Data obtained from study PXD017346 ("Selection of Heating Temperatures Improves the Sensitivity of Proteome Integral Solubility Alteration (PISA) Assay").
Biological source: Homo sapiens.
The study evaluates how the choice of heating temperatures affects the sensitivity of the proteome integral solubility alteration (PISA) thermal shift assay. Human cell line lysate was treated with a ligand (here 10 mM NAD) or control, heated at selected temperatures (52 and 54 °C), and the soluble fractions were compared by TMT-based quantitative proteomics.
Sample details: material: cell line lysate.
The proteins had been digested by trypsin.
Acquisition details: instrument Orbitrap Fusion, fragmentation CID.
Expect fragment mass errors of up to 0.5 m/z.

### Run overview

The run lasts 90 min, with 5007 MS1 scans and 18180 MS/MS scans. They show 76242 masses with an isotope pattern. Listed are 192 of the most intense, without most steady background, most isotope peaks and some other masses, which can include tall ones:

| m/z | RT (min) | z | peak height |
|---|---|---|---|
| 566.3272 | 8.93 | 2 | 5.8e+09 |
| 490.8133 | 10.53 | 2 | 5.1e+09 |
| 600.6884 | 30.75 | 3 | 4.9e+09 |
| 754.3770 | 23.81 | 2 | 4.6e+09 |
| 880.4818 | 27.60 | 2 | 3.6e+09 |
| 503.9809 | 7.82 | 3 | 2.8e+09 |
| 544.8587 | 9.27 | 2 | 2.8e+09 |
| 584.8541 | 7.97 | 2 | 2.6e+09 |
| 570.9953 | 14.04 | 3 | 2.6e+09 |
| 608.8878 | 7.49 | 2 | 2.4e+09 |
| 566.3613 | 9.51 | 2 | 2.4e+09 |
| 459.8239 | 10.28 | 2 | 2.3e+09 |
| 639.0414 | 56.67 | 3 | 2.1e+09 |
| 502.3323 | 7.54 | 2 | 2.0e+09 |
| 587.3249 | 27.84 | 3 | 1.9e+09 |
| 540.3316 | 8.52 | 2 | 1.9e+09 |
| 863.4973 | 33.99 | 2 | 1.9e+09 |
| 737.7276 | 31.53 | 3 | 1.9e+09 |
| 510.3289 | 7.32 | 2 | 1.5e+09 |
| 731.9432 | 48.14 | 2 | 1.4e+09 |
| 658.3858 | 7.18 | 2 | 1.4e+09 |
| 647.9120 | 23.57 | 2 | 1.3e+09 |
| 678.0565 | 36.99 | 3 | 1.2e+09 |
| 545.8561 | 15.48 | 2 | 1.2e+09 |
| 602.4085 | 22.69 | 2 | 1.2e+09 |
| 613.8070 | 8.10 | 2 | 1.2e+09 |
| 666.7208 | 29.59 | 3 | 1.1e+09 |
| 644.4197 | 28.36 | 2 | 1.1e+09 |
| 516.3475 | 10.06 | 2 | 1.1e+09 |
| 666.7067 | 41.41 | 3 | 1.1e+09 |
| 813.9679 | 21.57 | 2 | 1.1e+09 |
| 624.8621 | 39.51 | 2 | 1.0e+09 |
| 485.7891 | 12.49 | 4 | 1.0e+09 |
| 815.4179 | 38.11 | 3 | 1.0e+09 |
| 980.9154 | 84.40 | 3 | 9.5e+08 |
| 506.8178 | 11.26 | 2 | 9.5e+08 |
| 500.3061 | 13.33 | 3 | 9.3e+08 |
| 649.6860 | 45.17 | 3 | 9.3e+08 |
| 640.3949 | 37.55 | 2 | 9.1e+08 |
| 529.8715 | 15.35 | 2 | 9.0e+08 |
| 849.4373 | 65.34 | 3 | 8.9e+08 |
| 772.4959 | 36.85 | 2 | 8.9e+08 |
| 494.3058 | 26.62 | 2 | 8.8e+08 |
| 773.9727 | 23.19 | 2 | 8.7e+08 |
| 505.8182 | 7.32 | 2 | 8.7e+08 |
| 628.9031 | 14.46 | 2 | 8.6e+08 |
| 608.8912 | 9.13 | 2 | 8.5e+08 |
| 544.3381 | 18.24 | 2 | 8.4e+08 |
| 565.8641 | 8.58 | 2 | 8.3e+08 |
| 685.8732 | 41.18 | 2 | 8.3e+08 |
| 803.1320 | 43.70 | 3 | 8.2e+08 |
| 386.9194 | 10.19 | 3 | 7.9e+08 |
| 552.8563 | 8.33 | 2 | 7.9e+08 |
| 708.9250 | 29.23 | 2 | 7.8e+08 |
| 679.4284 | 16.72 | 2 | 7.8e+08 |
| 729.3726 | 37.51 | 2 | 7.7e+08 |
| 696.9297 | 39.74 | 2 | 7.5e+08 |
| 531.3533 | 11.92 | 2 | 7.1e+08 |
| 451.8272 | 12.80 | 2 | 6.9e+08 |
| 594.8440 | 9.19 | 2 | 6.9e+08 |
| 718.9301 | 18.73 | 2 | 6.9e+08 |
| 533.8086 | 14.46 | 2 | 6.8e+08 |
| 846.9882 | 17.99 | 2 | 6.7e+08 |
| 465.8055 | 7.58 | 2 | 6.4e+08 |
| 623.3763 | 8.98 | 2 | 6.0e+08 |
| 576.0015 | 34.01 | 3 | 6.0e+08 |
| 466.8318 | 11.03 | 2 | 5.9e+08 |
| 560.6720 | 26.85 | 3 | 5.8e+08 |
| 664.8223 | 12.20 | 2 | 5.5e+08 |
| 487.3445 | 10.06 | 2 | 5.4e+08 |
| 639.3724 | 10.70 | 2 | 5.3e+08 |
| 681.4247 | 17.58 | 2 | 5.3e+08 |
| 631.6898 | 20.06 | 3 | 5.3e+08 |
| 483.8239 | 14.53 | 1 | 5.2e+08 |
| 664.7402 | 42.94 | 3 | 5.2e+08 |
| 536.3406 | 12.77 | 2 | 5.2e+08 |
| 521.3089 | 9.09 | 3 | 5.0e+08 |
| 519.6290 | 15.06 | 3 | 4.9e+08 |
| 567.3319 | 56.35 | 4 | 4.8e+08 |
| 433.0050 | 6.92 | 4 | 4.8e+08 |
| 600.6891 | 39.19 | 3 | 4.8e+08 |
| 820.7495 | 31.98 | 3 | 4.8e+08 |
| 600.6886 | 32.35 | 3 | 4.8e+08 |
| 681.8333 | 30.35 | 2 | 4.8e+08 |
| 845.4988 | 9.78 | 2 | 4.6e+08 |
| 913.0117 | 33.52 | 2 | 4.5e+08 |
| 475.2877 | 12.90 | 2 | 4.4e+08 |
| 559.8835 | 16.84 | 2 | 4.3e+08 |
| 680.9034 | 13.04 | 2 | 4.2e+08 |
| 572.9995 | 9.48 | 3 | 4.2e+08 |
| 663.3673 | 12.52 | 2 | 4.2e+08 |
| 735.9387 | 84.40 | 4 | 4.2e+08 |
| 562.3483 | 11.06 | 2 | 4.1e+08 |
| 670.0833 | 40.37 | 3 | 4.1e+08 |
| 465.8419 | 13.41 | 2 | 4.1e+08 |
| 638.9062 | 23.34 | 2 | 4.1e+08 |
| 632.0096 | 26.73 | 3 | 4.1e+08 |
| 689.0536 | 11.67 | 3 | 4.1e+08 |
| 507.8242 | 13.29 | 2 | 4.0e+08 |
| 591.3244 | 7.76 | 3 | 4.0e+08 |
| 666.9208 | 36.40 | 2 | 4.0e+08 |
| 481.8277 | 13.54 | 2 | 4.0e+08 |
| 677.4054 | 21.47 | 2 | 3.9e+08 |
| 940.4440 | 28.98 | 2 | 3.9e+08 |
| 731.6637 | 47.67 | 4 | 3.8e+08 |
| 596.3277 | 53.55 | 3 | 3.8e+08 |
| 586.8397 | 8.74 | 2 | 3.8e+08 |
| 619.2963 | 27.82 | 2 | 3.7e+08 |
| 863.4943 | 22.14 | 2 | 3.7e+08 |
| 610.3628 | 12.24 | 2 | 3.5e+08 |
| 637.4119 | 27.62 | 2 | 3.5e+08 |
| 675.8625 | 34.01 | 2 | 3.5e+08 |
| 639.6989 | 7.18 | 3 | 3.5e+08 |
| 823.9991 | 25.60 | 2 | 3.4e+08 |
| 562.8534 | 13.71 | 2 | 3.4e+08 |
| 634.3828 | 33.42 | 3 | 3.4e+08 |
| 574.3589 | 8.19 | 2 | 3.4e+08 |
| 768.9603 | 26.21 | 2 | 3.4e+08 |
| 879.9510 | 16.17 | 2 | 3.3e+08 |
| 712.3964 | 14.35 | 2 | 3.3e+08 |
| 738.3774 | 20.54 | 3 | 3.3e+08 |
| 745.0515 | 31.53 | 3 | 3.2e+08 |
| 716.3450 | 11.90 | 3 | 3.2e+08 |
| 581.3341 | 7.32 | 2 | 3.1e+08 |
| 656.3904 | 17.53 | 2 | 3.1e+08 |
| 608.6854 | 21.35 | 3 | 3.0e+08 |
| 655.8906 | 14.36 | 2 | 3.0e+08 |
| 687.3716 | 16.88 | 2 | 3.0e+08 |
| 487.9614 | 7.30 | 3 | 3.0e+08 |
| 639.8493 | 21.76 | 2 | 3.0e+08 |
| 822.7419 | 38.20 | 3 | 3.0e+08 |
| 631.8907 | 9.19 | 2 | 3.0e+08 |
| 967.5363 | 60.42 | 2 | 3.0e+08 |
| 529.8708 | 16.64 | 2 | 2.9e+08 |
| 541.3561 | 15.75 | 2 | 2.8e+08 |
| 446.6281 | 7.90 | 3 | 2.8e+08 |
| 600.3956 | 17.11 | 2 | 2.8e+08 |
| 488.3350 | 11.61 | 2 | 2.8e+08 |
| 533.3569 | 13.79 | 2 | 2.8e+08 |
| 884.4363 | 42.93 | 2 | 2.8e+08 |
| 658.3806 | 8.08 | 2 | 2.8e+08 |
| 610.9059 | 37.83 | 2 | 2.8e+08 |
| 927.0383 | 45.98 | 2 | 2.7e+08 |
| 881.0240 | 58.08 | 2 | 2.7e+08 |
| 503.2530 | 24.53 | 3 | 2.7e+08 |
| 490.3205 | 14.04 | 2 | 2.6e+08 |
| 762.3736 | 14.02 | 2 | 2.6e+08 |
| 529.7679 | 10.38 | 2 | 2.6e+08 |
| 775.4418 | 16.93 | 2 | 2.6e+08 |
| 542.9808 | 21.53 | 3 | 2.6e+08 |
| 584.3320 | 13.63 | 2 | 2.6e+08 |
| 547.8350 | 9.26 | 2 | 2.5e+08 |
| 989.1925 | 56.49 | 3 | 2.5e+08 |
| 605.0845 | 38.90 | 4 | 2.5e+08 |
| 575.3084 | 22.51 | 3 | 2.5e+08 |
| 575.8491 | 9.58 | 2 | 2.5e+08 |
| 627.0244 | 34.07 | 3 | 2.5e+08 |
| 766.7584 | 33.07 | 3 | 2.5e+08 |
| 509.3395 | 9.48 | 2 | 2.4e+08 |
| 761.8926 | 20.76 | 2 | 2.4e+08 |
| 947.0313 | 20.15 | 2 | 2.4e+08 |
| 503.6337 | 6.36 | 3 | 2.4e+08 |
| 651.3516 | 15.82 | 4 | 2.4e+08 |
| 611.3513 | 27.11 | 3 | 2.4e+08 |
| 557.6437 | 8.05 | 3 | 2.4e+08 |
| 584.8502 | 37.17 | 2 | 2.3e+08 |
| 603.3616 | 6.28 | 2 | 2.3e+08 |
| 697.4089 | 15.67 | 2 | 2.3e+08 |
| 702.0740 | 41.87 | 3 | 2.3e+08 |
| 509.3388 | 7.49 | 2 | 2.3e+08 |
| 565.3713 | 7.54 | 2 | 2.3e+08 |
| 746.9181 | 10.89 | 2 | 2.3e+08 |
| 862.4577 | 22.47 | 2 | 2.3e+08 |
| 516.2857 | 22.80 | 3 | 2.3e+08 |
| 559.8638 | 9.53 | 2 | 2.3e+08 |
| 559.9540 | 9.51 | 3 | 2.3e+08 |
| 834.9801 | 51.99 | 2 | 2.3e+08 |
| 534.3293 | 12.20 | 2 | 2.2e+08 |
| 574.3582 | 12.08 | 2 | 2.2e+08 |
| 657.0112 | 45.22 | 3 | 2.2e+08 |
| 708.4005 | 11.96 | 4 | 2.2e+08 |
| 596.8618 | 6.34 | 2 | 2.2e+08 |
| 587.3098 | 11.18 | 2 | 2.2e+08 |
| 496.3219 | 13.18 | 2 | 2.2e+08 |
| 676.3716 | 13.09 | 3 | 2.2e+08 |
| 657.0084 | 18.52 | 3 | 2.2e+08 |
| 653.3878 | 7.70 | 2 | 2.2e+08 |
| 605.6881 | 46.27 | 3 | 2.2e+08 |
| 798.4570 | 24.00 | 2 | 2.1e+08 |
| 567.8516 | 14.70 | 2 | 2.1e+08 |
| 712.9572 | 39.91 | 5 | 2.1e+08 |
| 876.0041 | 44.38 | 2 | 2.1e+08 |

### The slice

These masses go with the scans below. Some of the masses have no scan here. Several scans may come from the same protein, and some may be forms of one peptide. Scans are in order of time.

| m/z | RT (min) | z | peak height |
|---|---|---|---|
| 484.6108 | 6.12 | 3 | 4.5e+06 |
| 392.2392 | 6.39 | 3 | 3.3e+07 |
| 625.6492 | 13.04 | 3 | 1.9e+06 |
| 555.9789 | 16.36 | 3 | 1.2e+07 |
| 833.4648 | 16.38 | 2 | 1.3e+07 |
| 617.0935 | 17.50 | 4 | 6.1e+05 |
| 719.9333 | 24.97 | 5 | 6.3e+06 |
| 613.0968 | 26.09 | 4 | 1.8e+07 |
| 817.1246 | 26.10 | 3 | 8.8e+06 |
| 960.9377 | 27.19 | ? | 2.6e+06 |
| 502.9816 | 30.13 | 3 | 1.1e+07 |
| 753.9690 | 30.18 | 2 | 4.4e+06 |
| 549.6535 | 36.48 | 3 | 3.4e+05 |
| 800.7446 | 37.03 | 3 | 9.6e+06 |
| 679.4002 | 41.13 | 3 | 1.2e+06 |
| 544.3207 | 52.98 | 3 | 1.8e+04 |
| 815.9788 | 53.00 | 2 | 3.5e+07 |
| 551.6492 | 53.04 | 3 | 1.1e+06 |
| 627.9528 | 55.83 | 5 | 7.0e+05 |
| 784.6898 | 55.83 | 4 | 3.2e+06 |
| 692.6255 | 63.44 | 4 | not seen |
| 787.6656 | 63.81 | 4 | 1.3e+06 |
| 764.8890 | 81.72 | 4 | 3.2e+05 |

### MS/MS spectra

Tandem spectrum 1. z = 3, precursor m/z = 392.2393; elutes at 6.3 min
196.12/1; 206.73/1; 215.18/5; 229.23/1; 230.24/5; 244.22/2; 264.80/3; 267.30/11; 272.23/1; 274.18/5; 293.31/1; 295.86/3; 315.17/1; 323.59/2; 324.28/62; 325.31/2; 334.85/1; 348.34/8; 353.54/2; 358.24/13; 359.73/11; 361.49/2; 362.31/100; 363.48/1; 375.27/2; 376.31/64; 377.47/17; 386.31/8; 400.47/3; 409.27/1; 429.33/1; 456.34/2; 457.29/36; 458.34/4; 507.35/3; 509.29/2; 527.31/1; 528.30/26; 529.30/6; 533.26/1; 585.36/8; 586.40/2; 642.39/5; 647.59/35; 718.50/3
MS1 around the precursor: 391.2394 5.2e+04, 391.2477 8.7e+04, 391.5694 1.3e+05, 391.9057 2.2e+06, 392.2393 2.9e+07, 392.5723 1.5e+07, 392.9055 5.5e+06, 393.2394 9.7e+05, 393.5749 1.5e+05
Putative peptide: [TMT6plex]-QVAGT[Dehydrated]MK[TMT6plex]
Match probability: 90%
Next best: none
From: ATP synthase F(1) complex subunit alpha, mitochondrial (ATP5F1A, P25705)
Peak identities: 295.86 y3^2 | 324.28 y4^2 | 358.24 b1 | 359.73 y5^2 | 376.31 y1 | 377.47 y1 13C | 457.29 b2 | 458.34 b2 13C | 507.35 y2 | 528.30 b3 | 529.30 b3 13C | 585.36 b4 | 586.40 b4 13C | 647.59 y4 | 718.50 y5

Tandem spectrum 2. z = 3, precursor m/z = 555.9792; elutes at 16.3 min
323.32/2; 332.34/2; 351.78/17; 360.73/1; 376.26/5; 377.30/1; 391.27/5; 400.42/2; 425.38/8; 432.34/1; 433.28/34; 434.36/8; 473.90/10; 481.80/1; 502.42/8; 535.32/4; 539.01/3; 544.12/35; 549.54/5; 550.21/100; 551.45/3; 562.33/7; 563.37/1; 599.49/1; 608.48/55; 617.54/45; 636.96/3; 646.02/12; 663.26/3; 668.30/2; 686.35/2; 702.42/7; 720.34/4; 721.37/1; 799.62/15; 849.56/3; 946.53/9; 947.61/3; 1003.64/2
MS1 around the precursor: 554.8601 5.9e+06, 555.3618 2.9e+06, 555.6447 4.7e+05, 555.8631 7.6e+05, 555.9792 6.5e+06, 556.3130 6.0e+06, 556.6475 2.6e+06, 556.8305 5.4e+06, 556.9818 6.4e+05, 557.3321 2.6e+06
Putative peptide: [TMT6plex]-ANSPSLFGTEGK[TMT6plex]
Match probability: 99%
Next best: none
From: SH3 domain-containing kinase-binding protein 1 (SH3KBP1, Q96B97)
Peak identities: 376.26 y1 | 377.30 y1 13C | 391.27 b6-18^2 | 400.42 b6^2 | 425.38 y6-18^2 | 433.28 y2 | 473.90 b7^2 | 544.12 b9-18^2 | 550.21 p-18^3 | 562.33 y3 | 563.37 y3 13C | 608.48 b10-18^2 | 617.54 b10^2 | 636.96 b11-18^2 | 646.02 b11^2 | 663.26 y4 | 686.35 b5 | 702.42 y5-18 | 720.34 y5 | 721.37 y5 13C | 799.62 b6 | 849.56 y6-18 | 946.53 b7 | 947.61 b7 13C | 1003.64 b8

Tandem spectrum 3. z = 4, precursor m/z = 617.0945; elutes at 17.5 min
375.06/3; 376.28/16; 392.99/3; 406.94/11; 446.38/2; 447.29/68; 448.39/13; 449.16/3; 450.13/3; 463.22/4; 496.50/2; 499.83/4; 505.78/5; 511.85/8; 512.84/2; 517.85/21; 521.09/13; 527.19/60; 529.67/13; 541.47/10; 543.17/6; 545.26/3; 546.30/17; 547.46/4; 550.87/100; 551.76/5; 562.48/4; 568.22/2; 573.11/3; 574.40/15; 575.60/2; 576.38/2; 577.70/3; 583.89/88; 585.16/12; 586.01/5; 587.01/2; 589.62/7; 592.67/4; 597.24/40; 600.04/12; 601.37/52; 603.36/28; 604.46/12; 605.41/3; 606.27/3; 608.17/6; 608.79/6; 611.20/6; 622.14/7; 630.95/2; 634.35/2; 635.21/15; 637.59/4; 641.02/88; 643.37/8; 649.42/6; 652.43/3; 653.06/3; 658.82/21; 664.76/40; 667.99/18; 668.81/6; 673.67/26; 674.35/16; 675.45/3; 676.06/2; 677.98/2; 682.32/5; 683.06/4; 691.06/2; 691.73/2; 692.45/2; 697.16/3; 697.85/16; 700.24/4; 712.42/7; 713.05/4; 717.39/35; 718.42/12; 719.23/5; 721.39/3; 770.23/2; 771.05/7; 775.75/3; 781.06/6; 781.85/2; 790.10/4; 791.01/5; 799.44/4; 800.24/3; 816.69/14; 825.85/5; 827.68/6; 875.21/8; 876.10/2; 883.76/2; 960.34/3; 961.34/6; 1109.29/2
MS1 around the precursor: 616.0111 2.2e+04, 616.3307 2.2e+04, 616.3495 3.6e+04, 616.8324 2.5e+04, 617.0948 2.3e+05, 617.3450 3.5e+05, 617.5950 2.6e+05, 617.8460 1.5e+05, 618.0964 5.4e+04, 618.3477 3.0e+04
Putative peptide: [TMT6plex]-INM[Oxidation]AHLC[Carbamidomethyl]IVGSHAVNGVAK[TMT6plex]
Match probability: 99%
Next best: none
From: Glycogen phosphorylase, liver form (PYGL, P06737)
Peak identities: 376.28 y1 | 406.94 b5^2 | 447.29 y2 | 448.39 y2 13C | 527.19 b12^3 | 546.30 y3 | 547.46 y3 13C | 550.87 b13^3 | 583.89 b14^3 | 585.16 y10^2 | 600.04 b8^2 | 603.36 y4 | 604.46 y4 13C | 634.35 y11^2 | 641.02 b16^3 or b9-17^2 | 673.67 b17^3 | 717.39 y5 | 718.42 y5 13C | 875.21 b14^2

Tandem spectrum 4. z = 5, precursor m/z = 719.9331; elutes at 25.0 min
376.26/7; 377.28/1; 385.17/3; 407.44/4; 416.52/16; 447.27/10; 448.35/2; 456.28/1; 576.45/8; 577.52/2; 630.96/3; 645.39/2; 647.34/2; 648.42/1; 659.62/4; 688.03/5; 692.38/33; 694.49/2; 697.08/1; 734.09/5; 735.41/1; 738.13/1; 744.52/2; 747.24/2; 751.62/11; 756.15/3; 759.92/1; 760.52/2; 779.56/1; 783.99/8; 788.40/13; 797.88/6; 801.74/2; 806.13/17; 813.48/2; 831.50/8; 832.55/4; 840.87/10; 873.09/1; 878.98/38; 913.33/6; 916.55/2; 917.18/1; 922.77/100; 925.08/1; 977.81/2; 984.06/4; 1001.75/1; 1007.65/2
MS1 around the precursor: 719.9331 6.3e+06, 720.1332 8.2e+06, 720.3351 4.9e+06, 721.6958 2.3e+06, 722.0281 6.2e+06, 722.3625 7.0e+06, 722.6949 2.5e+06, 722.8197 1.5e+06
Putative peptide: [TMT6plex]-SLEC[Carbamidomethyl]VSHEVDSHYC[Carbamidomethyl]PSC[Carbamidomethyl]LENMPSAEAK[TMT6plex] as its M+1 isotope
Match probability: 80%
Next best: [TMT6plex]-SLEC[Carbamidomethyl]VSHEVDSHYC[Carbamidomethyl]PSC[Carbamidomethyl]LEN[Deamidated]MPSAEAK[TMT6plex] (5%)
Either deamidation, or the instrument picked a heavier isotope.
From: Dynactin subunit 4 (DCTN4, Q9UJW0)
Peak identities under the best match: 376.26 y1 | 377.28 y1 13C | 416.52 y6^2 | 447.27 y2 | 448.35 y2 13C | 576.45 y3 | 577.52 y3 13C | 647.34 y4 | 648.42 y4 13C | 813.48 y6-18 | 831.50 y6 | 832.55 y6 13C

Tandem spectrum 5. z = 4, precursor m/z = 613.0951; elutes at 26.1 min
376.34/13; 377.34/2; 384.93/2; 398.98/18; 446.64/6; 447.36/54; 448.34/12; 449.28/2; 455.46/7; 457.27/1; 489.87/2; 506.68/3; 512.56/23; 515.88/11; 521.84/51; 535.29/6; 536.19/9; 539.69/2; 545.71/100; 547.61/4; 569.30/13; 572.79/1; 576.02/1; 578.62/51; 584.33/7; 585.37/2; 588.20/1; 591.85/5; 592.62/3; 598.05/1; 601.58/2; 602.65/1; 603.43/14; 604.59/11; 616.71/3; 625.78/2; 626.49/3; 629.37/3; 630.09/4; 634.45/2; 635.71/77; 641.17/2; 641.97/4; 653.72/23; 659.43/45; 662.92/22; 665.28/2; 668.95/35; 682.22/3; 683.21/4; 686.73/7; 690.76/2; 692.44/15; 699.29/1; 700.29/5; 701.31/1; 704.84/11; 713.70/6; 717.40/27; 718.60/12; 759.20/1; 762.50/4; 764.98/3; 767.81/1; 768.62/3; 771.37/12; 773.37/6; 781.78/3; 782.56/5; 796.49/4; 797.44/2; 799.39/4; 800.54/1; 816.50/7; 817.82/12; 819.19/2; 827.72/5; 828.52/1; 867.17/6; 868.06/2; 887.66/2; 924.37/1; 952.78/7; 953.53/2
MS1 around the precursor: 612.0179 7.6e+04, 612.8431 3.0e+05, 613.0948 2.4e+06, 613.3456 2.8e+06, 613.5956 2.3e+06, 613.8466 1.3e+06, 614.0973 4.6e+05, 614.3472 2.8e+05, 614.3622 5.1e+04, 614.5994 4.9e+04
Relative to scan 3, the neutral mass is about 16.00 Da lighter. The peaks in common include scan 3's y1, y2, y4, y5 and y11^2. Moved by the same mass, divided by the ion's charge: scan 3's b5^2 to 398.98, b12^3 to 521.84, b13^3 to 545.71, b14^3 to 578.62.
Putative peptide: [TMT6plex]-INMAHLC[Carbamidomethyl]IVGSHAVNGVAK[TMT6plex]
Match probability: 99%
Next best: none
From: Glycogen phosphorylase, liver form (PYGL, P06737)
Peak identities: 376.34 y1 | 377.34 y1 13C | 398.98 b5^2 | 447.36 y2 | 448.34 y2 13C | 521.84 b12^3 | 545.71 b13^3 | 578.62 b14^3 | 603.43 y4 | 634.45 y11^2 | 635.71 b16^3 | 659.43 b4 | 692.44 b18^3 | 717.40 y5 | 718.60 y5 13C | 771.37 y13^2 | 796.49 b5 | 797.44 b5 13C | 816.50 y6 | 817.82 b13^2

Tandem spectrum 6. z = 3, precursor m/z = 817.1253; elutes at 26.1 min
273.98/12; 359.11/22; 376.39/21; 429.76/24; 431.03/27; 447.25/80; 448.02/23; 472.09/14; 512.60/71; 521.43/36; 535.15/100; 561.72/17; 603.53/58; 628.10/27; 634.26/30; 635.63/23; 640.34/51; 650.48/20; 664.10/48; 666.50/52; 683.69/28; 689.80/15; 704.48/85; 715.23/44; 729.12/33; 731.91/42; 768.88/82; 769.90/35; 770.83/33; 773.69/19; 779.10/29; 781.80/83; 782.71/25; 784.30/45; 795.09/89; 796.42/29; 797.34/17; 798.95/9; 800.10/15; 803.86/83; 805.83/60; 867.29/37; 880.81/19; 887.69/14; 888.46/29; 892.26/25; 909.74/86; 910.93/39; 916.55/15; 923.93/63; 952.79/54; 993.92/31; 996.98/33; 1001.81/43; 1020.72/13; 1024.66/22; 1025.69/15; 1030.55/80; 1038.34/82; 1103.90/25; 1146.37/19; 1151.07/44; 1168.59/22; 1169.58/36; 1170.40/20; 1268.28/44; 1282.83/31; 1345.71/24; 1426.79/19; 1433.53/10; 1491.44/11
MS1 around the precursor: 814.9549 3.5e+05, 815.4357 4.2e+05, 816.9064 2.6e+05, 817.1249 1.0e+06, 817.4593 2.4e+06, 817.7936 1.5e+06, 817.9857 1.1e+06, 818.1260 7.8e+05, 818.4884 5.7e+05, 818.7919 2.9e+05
The same neutral mass as scan 5, in a different charge state and at about the same time. Recurring here: scan 5's b5, b16^3, y1, y2, y4 and y11^2.
Putative peptide: [TMT6plex]-INMAHLC[Carbamidomethyl]IVGSHAVNGVAK[TMT6plex]
Match probability: 99%
Next best: none
From: Glycogen phosphorylase, liver form (PYGL, P06737)
Peak identities: 273.98 y3^2 | 376.39 y1 | 447.25 y2 | 603.53 y4 | 634.26 y11^2 | 635.63 b16^3 | 781.80 b12^2 | 796.42 b5 | 797.34 b5 13C | 867.29 b14^2 | 887.69 y7 | 909.74 b6 | 910.93 b6 13C | 923.93 b15^2 | 952.79 b16^2 | 996.98 y17^2 | 1024.66 y8 | 1025.69 y8 13C | 1168.59 y10

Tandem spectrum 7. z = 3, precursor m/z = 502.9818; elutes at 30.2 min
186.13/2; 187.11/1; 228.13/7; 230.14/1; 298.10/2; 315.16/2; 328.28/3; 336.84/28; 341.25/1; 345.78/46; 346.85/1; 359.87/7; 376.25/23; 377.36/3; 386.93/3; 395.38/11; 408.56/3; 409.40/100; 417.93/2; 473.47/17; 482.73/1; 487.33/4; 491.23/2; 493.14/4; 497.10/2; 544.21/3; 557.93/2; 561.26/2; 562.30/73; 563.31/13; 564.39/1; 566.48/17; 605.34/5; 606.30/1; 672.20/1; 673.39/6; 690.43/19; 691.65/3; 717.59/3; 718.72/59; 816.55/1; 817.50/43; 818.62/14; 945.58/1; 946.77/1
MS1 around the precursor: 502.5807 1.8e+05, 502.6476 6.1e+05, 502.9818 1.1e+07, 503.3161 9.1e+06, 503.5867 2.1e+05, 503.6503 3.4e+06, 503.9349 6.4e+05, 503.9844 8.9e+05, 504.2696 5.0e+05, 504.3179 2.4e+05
Putative peptide: [TMT6plex]-VLYLVQGEK[TMT6plex]
Match probability: 99%
Next best: none
From: Dynactin subunit 4 (DCTN4, Q9UJW0)
Peak identities: 336.84 y4-18^2 | 345.78 y4^2 | 359.87 b4^2 | 376.25 y1 | 377.36 y1 13C | 395.38 y5^2 | 409.40 b5^2 | 473.47 b6^2 | 487.33 y2-18 | 497.10 p-18^3 | 544.21 y3-18 | 562.30 y3 | 563.31 y3 13C | 566.48 b8^2 | 605.34 b3 | 606.30 b3 13C | 673.39 y4-17 | 690.43 y4 | 817.50 b5 | 818.62 b5 13C | 945.58 b6 | 946.77 b6 13C

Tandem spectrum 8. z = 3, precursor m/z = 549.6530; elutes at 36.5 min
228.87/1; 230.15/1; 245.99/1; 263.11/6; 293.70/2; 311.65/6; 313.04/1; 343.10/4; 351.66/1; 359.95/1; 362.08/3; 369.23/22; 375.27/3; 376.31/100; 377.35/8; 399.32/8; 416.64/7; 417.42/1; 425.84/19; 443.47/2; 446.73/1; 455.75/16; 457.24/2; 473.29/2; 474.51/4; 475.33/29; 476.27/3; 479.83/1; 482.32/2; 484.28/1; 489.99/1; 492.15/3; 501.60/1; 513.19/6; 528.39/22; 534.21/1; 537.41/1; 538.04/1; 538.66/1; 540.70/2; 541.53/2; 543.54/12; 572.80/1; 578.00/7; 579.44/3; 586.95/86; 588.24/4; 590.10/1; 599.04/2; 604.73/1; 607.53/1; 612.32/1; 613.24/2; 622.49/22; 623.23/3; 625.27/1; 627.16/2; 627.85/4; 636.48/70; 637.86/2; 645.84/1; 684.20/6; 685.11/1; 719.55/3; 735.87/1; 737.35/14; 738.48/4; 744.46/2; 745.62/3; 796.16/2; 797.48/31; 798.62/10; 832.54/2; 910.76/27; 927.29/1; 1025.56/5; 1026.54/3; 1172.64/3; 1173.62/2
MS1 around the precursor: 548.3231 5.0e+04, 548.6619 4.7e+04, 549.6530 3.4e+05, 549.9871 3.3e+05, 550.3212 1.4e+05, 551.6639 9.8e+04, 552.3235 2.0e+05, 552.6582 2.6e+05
Putative peptide: [TMT6plex]-IPDEIIDM[Oxidation]VK[TMT6plex]
Match probability: 99%
Next best: none
From: U6 snRNA-associated Sm-like protein LSm4 (LSM4, Q9Y4Z0)
Peak identities: 311.65 y3^2 | 369.23 y4^2 | 376.31 y1 | 377.35 y1 13C | 399.32 b5^2 | 425.84 y5^2 | 455.75 b6^2 | 457.24 y2-18 | 473.29 y6-18^2 | 475.33 y2 | 476.27 y2 13C | 578.00 b8-18^2 | 586.95 b8^2 | 622.49 y3 | 636.48 b9^2 | 737.35 y4 | 738.48 y4 13C | 797.48 b5 | 798.62 b5 13C | 1025.56 b7 | 1026.54 b7 13C | 1172.64 b8 | 1173.62 b8 13C

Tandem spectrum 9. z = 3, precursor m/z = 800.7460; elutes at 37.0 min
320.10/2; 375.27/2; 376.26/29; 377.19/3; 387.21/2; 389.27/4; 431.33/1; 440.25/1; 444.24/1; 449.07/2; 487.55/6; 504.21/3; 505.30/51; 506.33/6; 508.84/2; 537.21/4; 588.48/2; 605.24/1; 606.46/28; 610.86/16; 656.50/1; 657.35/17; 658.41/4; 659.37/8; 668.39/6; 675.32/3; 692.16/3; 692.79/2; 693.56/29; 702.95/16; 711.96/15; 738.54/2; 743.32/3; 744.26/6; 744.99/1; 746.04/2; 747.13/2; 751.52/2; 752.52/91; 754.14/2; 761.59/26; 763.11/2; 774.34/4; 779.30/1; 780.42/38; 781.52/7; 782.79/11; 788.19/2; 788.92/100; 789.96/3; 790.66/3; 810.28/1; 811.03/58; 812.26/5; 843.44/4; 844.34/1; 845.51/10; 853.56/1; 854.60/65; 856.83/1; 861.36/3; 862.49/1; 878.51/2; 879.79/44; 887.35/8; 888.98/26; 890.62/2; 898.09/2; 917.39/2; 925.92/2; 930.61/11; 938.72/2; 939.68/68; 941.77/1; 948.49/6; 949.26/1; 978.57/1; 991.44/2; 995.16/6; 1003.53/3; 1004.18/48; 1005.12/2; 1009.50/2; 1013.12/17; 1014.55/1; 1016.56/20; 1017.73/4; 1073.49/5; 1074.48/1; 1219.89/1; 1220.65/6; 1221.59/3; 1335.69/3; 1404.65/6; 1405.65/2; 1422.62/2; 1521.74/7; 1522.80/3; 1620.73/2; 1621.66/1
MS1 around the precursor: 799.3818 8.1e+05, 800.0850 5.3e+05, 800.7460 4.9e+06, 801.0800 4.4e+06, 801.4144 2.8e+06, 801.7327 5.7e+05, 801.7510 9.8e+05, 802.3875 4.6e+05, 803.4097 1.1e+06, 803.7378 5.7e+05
Putative peptide: [TMT6plex]-SNDIDLEGFDSVVSSTEK[TMT6plex]
Match probability: 99%
Next best: none
From: SH3 domain-containing kinase-binding protein 1 (SH3KBP1, Q96B97)
Peak identities: 376.26 y1 | 377.19 y1 13C | 505.30 y2 | 506.33 y2 13C | 606.46 y3 | 610.86 b9^2 | 659.37 b4 | 668.39 b10^2 | 675.32 y4-18 | 692.79 y11^2 | 702.95 b11-18^2 | 711.96 b11^2 | 752.52 b12-18^2 | 761.59 b12^2 | 774.34 b5 | 780.42 y5 | 781.52 y5 13C | 811.03 b13^2 | 845.51 b14-18^2 | 854.60 b14^2 | 887.35 b6 | 888.98 b15-18^2 | 898.09 b15^2 | 939.68 b16-18^2 | 948.49 b16^2 | 1004.18 b17-18^2 | 1013.12 b17^2 | 1016.56 b7 | 1017.73 b7 13C | 1073.49 b8 | 1074.48 b8 13C | 1220.65 b9 | 1221.59 b9 13C | 1335.69 b10 | 1404.65 b11-18 | 1422.62 b11 | 1521.74 b12 | 1522.80 b12 13C

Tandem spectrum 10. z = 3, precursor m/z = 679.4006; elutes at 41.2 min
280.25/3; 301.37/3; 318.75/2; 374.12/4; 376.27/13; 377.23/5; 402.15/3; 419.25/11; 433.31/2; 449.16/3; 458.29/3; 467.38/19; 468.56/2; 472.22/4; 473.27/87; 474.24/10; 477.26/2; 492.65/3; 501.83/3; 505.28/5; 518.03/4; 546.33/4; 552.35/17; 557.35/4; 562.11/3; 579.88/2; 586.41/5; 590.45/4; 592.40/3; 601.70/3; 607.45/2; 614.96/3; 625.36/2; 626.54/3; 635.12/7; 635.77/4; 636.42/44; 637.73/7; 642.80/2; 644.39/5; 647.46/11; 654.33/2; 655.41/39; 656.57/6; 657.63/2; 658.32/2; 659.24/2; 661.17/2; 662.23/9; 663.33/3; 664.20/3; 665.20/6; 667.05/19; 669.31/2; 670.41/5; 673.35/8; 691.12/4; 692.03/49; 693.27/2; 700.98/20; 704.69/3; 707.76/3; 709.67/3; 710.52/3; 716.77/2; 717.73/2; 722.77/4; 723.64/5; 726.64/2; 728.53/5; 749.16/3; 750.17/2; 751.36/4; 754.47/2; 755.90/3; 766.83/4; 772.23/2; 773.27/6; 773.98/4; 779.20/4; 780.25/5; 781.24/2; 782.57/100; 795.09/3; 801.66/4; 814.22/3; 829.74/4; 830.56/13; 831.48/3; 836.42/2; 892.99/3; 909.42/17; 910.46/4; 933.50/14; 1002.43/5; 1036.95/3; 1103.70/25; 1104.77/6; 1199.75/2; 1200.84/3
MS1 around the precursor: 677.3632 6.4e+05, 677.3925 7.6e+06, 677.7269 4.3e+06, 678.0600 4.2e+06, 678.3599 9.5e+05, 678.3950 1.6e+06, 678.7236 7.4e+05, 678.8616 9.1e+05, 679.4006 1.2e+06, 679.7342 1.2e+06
Putative peptide: [TMT6plex]-VNLVPSYTPSLYPK[TMT6plex]
Match probability: 99%
Next best: none
From: Isoform 4 of Rap1 GTPase-activating protein 1 (RAP1GAP, P47736-4)
Peak identities: 376.27 y1 | 419.25 y5^2 | 467.38 y6^2 | 473.27 y2 | 474.24 y2 13C | 552.35 b8^2 | 636.42 y3 | 642.80 y9^2 | 655.41 b4 | 656.57 b4 13C | 700.98 b11^2 | 782.57 b12^2 | 836.42 y5 | 933.50 y6 | 1103.70 b8 | 1104.77 b8 13C

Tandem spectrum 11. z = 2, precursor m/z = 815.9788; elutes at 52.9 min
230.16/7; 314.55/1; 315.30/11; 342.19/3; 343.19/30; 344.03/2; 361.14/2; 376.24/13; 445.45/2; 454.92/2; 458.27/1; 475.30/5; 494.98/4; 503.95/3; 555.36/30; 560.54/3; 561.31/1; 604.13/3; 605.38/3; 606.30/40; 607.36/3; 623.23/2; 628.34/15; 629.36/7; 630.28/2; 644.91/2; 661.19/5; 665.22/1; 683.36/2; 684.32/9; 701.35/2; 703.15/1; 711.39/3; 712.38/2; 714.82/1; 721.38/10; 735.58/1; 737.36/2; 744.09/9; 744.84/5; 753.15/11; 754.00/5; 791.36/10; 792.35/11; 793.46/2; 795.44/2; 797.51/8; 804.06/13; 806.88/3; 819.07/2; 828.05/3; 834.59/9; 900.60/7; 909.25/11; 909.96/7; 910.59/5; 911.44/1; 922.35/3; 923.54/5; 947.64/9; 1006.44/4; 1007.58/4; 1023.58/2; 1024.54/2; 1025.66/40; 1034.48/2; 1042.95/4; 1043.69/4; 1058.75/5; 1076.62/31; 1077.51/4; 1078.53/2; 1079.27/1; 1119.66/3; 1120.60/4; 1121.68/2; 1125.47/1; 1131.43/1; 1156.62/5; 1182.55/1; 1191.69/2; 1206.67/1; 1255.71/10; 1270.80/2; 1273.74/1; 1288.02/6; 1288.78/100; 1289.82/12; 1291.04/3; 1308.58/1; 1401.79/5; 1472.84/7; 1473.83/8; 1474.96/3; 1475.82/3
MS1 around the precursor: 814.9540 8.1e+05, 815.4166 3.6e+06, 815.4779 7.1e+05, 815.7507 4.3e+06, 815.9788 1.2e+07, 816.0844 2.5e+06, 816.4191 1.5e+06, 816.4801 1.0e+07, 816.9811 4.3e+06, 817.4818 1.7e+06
Compared with scan 8, the neutral mass is about 15.99 Da lighter. Shared peaks include scan 8's b5, b7, y1 and y2. Moved by the same mass: scan 8's b8 to 1156.62, y3 to 606.30, y4 to 721.38.
Putative peptide: [TMT6plex]-IPDEIIDMVK[TMT6plex]
Match probability: 99%
Next best: none
From: U6 snRNA-associated Sm-like protein LSm4 (LSM4, Q9Y4Z0)
Peak identities: 315.30 a1 | 343.19 b1 | 376.24 y1 | 475.30 y2 | 555.36 b3 | 606.30 y3 | 607.36 y3 13C | 684.32 b4 | 721.38 y4 | 797.51 b5 | 834.59 y5 | 910.59 b6 | 911.44 b6 13C | 947.64 y6 | 1007.58 b7-18 | 1025.66 b7 | 1058.75 y7-18 | 1076.62 y7 | 1077.51 y7 13C | 1156.62 b8 | 1255.71 b9 | 1270.80 y9-18 | 1288.78 y9 | 1289.82 y9 13C

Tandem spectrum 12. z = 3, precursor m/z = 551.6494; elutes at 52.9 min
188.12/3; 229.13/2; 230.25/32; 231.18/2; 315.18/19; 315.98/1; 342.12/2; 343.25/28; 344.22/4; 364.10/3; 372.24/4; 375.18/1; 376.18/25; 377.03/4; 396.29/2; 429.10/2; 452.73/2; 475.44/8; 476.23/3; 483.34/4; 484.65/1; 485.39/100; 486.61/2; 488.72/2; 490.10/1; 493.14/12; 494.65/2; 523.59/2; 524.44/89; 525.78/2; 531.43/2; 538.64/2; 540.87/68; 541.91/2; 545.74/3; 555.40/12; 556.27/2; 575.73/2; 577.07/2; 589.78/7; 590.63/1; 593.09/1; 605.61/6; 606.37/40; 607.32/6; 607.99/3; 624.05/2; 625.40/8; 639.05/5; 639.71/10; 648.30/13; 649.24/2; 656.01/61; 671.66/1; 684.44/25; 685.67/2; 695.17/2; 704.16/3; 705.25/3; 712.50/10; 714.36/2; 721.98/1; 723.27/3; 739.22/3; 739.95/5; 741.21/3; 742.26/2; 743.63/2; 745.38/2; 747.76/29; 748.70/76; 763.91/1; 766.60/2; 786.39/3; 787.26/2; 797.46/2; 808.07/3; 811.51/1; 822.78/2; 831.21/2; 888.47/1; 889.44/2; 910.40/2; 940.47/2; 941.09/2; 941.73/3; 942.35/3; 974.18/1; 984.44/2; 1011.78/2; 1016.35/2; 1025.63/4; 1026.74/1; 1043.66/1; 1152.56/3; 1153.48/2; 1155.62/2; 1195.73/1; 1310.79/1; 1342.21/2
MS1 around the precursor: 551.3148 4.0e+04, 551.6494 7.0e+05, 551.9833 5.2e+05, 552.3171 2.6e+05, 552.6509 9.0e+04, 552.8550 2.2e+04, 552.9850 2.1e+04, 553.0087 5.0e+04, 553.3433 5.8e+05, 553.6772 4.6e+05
Compared with scan 11, the neutral mass is about 21.98 Da heavier. Shared peaks include scan 11's b1, b3, b4, b5, y1, y2 and y3.
Putative peptide: [TMT6plex]-IPDEIIDMVK[TMT6plex] with a sodium ion in place of a proton (+21.982 Da) (unlocalised)
Match probability: 90%
Next best: none
From: U6 snRNA-associated Sm-like protein LSm4 (LSM4, Q9Y4Z0)
Peak identities: 315.18 a1 | 343.25 b1 | 372.24 y4^2 | 376.18 y1 | 377.03 y1 13C | 475.44 y2 | 485.39 y6^2 | 524.44 b7^2 | 540.87 y7-18^2 | 555.40 b3 | 556.27 b3 13C | 589.78 b8^2 | 606.37 y3 | 639.71 b9^2 | 656.01 y9^2 | 684.44 b4 | 797.46 b5

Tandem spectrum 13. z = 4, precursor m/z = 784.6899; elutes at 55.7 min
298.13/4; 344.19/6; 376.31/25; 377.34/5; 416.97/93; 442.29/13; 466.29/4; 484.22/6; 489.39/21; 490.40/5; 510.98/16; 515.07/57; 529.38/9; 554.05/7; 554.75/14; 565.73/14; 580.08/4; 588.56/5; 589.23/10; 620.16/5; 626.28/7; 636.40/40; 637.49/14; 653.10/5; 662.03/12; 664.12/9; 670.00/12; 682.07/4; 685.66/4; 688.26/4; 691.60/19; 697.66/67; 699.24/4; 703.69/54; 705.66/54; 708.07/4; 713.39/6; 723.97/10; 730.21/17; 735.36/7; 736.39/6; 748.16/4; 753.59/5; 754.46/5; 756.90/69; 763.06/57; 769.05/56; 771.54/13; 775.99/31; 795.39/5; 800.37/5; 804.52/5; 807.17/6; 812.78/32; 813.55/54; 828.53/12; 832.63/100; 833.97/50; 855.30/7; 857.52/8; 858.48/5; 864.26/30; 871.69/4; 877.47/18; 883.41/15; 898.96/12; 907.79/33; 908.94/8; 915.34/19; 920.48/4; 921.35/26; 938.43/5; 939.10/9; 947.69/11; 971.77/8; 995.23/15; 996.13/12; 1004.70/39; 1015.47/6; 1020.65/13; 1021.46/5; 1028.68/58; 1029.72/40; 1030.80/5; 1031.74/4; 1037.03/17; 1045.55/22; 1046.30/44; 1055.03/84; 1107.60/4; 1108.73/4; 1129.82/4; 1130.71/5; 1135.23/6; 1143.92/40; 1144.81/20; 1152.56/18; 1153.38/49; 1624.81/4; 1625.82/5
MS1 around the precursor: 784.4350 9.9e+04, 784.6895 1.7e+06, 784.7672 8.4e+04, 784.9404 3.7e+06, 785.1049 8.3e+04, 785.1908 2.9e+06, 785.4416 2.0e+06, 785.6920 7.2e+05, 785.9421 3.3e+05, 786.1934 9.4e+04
Putative peptide: [TMT6plex]-VISPSSGYSSQSNTPTALTPVPVFLK[TMT6plex]
Match probability: 99%
Next best: none
From: NHS-like protein 1 (NHSL1, Q5SYE7)
Peak identities: 376.31 y1 | 377.34 y1 13C | 416.97 y5^2 | 442.29 b2 | 466.29 y6^2 | 489.39 y2 | 490.40 y2 13C | 510.98 b8^2 | 515.07 y7^2 | 529.38 b3 | 565.73 y8^2 | 626.28 b4 | 636.40 y3 | 637.49 y3 13C | 662.03 b11^2 | 708.07 y11^2 | 713.39 b5 | 735.36 y4 | 753.59 b13-18^2 | 800.37 b6 | 807.17 y13^2 | 812.78 b14^2 | 832.63 y5 | 857.52 b7 | 858.48 b7 13C | 864.26 y14^2 | 907.79 y15^2 | 947.69 b17^2 | 971.77 y16^2 | 995.23 b18-18^2 | 1020.65 b8 | 1021.46 b8 13C | 1028.68 y7 | 1029.72 y7 13C | 1045.55 b19-18^2 | 1055.03 b19^2 | 1107.60 b9 | 1129.82 y8 | 1143.92 b21-18^2 | 1152.56 b21^2 | 1624.81 b14 | 1625.82 b14 13C

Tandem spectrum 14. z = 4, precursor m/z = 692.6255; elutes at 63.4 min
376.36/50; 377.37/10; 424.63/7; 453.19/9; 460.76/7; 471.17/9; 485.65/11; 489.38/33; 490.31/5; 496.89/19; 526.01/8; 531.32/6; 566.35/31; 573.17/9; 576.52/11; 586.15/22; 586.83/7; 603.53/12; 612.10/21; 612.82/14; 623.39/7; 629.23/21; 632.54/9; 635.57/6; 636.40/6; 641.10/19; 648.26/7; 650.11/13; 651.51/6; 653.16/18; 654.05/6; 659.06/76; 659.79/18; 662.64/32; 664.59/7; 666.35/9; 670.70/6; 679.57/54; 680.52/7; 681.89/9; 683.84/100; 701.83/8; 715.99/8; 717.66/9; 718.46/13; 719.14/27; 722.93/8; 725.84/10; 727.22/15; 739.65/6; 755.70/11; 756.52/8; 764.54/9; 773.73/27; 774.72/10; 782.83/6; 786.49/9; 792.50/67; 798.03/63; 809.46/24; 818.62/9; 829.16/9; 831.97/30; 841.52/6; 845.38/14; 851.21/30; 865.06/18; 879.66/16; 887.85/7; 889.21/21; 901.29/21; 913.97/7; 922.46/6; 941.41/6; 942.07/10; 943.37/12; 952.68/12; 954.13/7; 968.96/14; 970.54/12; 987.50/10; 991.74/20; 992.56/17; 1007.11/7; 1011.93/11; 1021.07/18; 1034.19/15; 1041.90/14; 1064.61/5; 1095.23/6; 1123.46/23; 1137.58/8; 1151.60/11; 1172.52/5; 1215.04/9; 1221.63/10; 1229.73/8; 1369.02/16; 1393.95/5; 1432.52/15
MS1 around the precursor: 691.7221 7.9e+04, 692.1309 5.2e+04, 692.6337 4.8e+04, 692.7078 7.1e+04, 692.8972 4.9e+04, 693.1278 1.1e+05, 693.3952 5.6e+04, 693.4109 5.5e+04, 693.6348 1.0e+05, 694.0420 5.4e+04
Putative peptide: [TMT6plex]-LEVFLC[Carbamidomethyl]C[Carbamidomethyl]ATQPIIESSSNIK[TMT6plex]
Match probability: 99%
Next best: none
From: Protein XRP2 (RP2, O75695)
Peak identities: 376.36 y1 | 377.37 y1 13C | 489.38 y2 | 490.31 y2 13C | 603.53 y3 | 659.06 y10^2 | 662.64 b9^2 | 717.66 b10-18^2 | 718.46 b4 | 722.93 y11^2 | 773.73 y12^2 | 809.46 y13^2 | 889.21 y14^2 | 952.68 b14^2 | 968.96 y15^2 | 991.74 b6 | 1151.60 b7

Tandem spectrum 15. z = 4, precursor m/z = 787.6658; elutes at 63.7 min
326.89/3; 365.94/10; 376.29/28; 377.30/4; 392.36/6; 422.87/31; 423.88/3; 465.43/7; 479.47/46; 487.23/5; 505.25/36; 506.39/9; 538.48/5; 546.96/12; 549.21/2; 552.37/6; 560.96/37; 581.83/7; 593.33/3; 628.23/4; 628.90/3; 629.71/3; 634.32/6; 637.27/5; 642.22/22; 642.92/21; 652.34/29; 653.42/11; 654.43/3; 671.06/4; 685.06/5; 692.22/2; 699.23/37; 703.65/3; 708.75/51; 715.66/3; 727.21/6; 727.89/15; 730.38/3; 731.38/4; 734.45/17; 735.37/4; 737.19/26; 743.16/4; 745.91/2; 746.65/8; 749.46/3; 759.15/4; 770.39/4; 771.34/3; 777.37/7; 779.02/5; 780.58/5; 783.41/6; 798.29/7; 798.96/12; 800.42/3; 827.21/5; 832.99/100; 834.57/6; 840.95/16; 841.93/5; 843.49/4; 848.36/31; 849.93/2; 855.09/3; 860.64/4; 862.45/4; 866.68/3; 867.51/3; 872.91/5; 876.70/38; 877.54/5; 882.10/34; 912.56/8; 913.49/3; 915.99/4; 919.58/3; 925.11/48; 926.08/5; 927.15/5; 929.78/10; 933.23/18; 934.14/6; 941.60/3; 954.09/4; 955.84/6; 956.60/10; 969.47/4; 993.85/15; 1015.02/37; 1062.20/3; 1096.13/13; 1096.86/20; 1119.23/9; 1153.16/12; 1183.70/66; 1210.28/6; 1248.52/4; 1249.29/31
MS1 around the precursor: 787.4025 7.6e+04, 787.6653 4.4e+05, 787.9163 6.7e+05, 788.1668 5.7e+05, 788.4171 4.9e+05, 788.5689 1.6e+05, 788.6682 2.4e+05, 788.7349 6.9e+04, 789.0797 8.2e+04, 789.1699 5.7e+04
Putative peptide: [TMT6plex]-VYTHNLYYLAQVYQHLEMFEK[TMT6plex]
Match probability: 99%
Next best: none
From: KIF-binding protein (KIFBP, Q96EK5)
Peak identities: 365.94 b4^2 | 376.29 y1 | 377.30 y1 13C | 422.87 b5^2 | 479.47 b6^2 | 505.25 y2 | 506.39 y2 13C | 560.96 b7^2 or y11^3 | 593.33 b3 | 642.22 b8^2 | 652.34 y3 | 653.42 y3 13C | 699.23 b9^2 | 708.75 b15^3 | 730.38 b4 | 734.45 b10^2 | 832.99 b18^3 | 840.95 y11^2 | 848.36 b12^2 | 876.70 y12^2 | 882.10 b19^3 | 912.56 y5 | 913.49 y5 13C | 925.11 b20^3 | 929.78 b13^2 | 933.23 y13^2 | 993.85 b14^2 | 1015.02 y14^2 | 1096.13 y15^2

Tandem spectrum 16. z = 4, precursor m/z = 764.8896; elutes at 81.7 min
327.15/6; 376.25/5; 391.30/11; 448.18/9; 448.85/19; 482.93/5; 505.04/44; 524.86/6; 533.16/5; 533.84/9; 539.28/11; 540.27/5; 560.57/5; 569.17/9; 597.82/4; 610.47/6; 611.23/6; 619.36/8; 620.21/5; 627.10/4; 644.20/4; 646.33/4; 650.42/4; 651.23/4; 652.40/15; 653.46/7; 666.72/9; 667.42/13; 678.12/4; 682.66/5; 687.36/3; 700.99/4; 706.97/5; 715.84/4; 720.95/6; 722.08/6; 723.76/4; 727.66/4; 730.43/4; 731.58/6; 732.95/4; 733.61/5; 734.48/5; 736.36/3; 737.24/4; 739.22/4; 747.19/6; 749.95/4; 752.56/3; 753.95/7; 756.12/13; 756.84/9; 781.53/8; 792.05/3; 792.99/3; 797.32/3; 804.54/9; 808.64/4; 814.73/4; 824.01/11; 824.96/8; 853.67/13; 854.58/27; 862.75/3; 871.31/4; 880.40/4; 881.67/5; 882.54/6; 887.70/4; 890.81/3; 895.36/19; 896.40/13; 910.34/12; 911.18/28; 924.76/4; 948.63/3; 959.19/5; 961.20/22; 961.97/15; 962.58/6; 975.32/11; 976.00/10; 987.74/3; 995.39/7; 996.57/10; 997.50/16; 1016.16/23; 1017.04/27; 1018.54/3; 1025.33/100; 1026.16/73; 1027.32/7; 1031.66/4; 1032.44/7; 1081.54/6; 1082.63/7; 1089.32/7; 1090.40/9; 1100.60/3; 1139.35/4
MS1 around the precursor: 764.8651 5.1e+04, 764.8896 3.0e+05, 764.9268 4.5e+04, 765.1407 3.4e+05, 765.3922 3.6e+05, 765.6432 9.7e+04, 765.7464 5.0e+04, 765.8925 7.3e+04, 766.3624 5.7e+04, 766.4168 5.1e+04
Putative peptide: [TMT6plex]-IPVIENLGATLDQFDAIDFSDNEIR with a sodium ion in place of a proton (+21.982 Da) (unlocalised)
Match probability: 90%
Next best: none
From: U2 small nuclear ribonucleoprotein A' (SNRPA1, P09661)
Peak identities: 391.30 b5^2 | 505.04 b7^2 | 539.28 b3 | 540.27 b3 13C | 646.33 y5 | 652.40 b4 | 653.46 b4 13C | 781.53 b5 | 853.67 y14^2 | 880.40 y7 | 895.36 b6 | 896.40 b6 13C | 910.34 y15^2 | 961.20 y16^2 | 975.32 b16^2 | 995.39 y8 | 996.57 y17^2 | 1025.33 y18^2 | 1090.40 y9-18

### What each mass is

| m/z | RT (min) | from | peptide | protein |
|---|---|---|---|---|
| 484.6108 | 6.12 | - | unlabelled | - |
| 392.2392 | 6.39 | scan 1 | [TMT6plex]-QVAGT[Dehydrated]MK[TMT6plex] | ATP5F1A |
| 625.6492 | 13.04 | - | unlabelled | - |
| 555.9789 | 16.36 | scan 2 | [TMT6plex]-ANSPSLFGTEGK[TMT6plex] | SH3KBP1 |
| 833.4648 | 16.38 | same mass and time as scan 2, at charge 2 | [TMT6plex]-ANSPSLFGTEGK[TMT6plex] | SH3KBP1 |
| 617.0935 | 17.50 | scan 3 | [TMT6plex]-INM[Oxidation]AHLC[Carbamidomethyl]IVGSHAVNGVAK[TMT6plex] | PYGL |
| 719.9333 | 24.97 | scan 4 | [TMT6plex]-SLEC[Carbamidomethyl]VSHEVDSHYC[Carbamidomethyl]PSC[Carbamidomethyl]LENMPSAEAK[TMT6plex] as its M+1 isotope (uncertain) | DCTN4 |
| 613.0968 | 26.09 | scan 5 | [TMT6plex]-INMAHLC[Carbamidomethyl]IVGSHAVNGVAK[TMT6plex] | PYGL |
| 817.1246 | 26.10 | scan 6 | [TMT6plex]-INMAHLC[Carbamidomethyl]IVGSHAVNGVAK[TMT6plex] | PYGL |
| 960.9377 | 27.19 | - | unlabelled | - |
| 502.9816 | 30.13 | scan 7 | [TMT6plex]-VLYLVQGEK[TMT6plex] | DCTN4 |
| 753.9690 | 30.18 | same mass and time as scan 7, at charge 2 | [TMT6plex]-VLYLVQGEK[TMT6plex] | DCTN4 |
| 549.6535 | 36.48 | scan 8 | [TMT6plex]-IPDEIIDM[Oxidation]VK[TMT6plex] | LSM4 |
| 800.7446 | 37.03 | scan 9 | [TMT6plex]-SNDIDLEGFDSVVSSTEK[TMT6plex] | SH3KBP1 |
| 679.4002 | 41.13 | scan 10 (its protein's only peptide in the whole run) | [TMT6plex]-VNLVPSYTPSLYPK[TMT6plex] | RAP1GAP (rests on one peptide) |
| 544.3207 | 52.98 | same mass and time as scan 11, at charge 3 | [TMT6plex]-IPDEIIDMVK[TMT6plex] | LSM4 |
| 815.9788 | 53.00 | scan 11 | [TMT6plex]-IPDEIIDMVK[TMT6plex] | LSM4 |
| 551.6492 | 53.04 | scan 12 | [TMT6plex]-IPDEIIDMVK[TMT6plex], carrying a sodium ion in place of a proton (+21.982 Da) at an undetermined site | LSM4 |
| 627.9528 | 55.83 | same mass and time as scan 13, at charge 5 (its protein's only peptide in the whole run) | [TMT6plex]-VISPSSGYSSQSNTPTALTPVPVFLK[TMT6plex] | NHSL1 (rests on one peptide) |
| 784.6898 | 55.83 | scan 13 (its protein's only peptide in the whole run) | [TMT6plex]-VISPSSGYSSQSNTPTALTPVPVFLK[TMT6plex] | NHSL1 (rests on one peptide) |
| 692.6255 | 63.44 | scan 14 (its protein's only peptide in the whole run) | [TMT6plex]-LEVFLC[Carbamidomethyl]C[Carbamidomethyl]ATQPIIESSSNIK[TMT6plex] | RP2 (rests on one peptide) |
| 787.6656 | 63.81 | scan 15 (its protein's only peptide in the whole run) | [TMT6plex]-VYTHNLYYLAQVYQHLEMFEK[TMT6plex] | KIFBP (rests on one peptide) |
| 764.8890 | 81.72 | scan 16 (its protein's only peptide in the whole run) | [TMT6plex]-IPVIENLGATLDQFDAIDFSDNEIR and a sodium ion in place of a proton (+21.982 Da), position not fixed by the fragments | SNRPA1 (rests on one peptide) |

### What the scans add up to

- Scans 2 and 9: 2 peptides of SH3 domain-containing kinase-binding protein 1 (SH3KBP1, Q96B97). These scans cover residues 458-475 and 585-596 of its 665 residues.
- Scans 4 and 7: 2 peptides of Dynactin subunit 4 (DCTN4, Q9UJW0). These scans cover residues 10-18 and 38-64 of its 460 residues.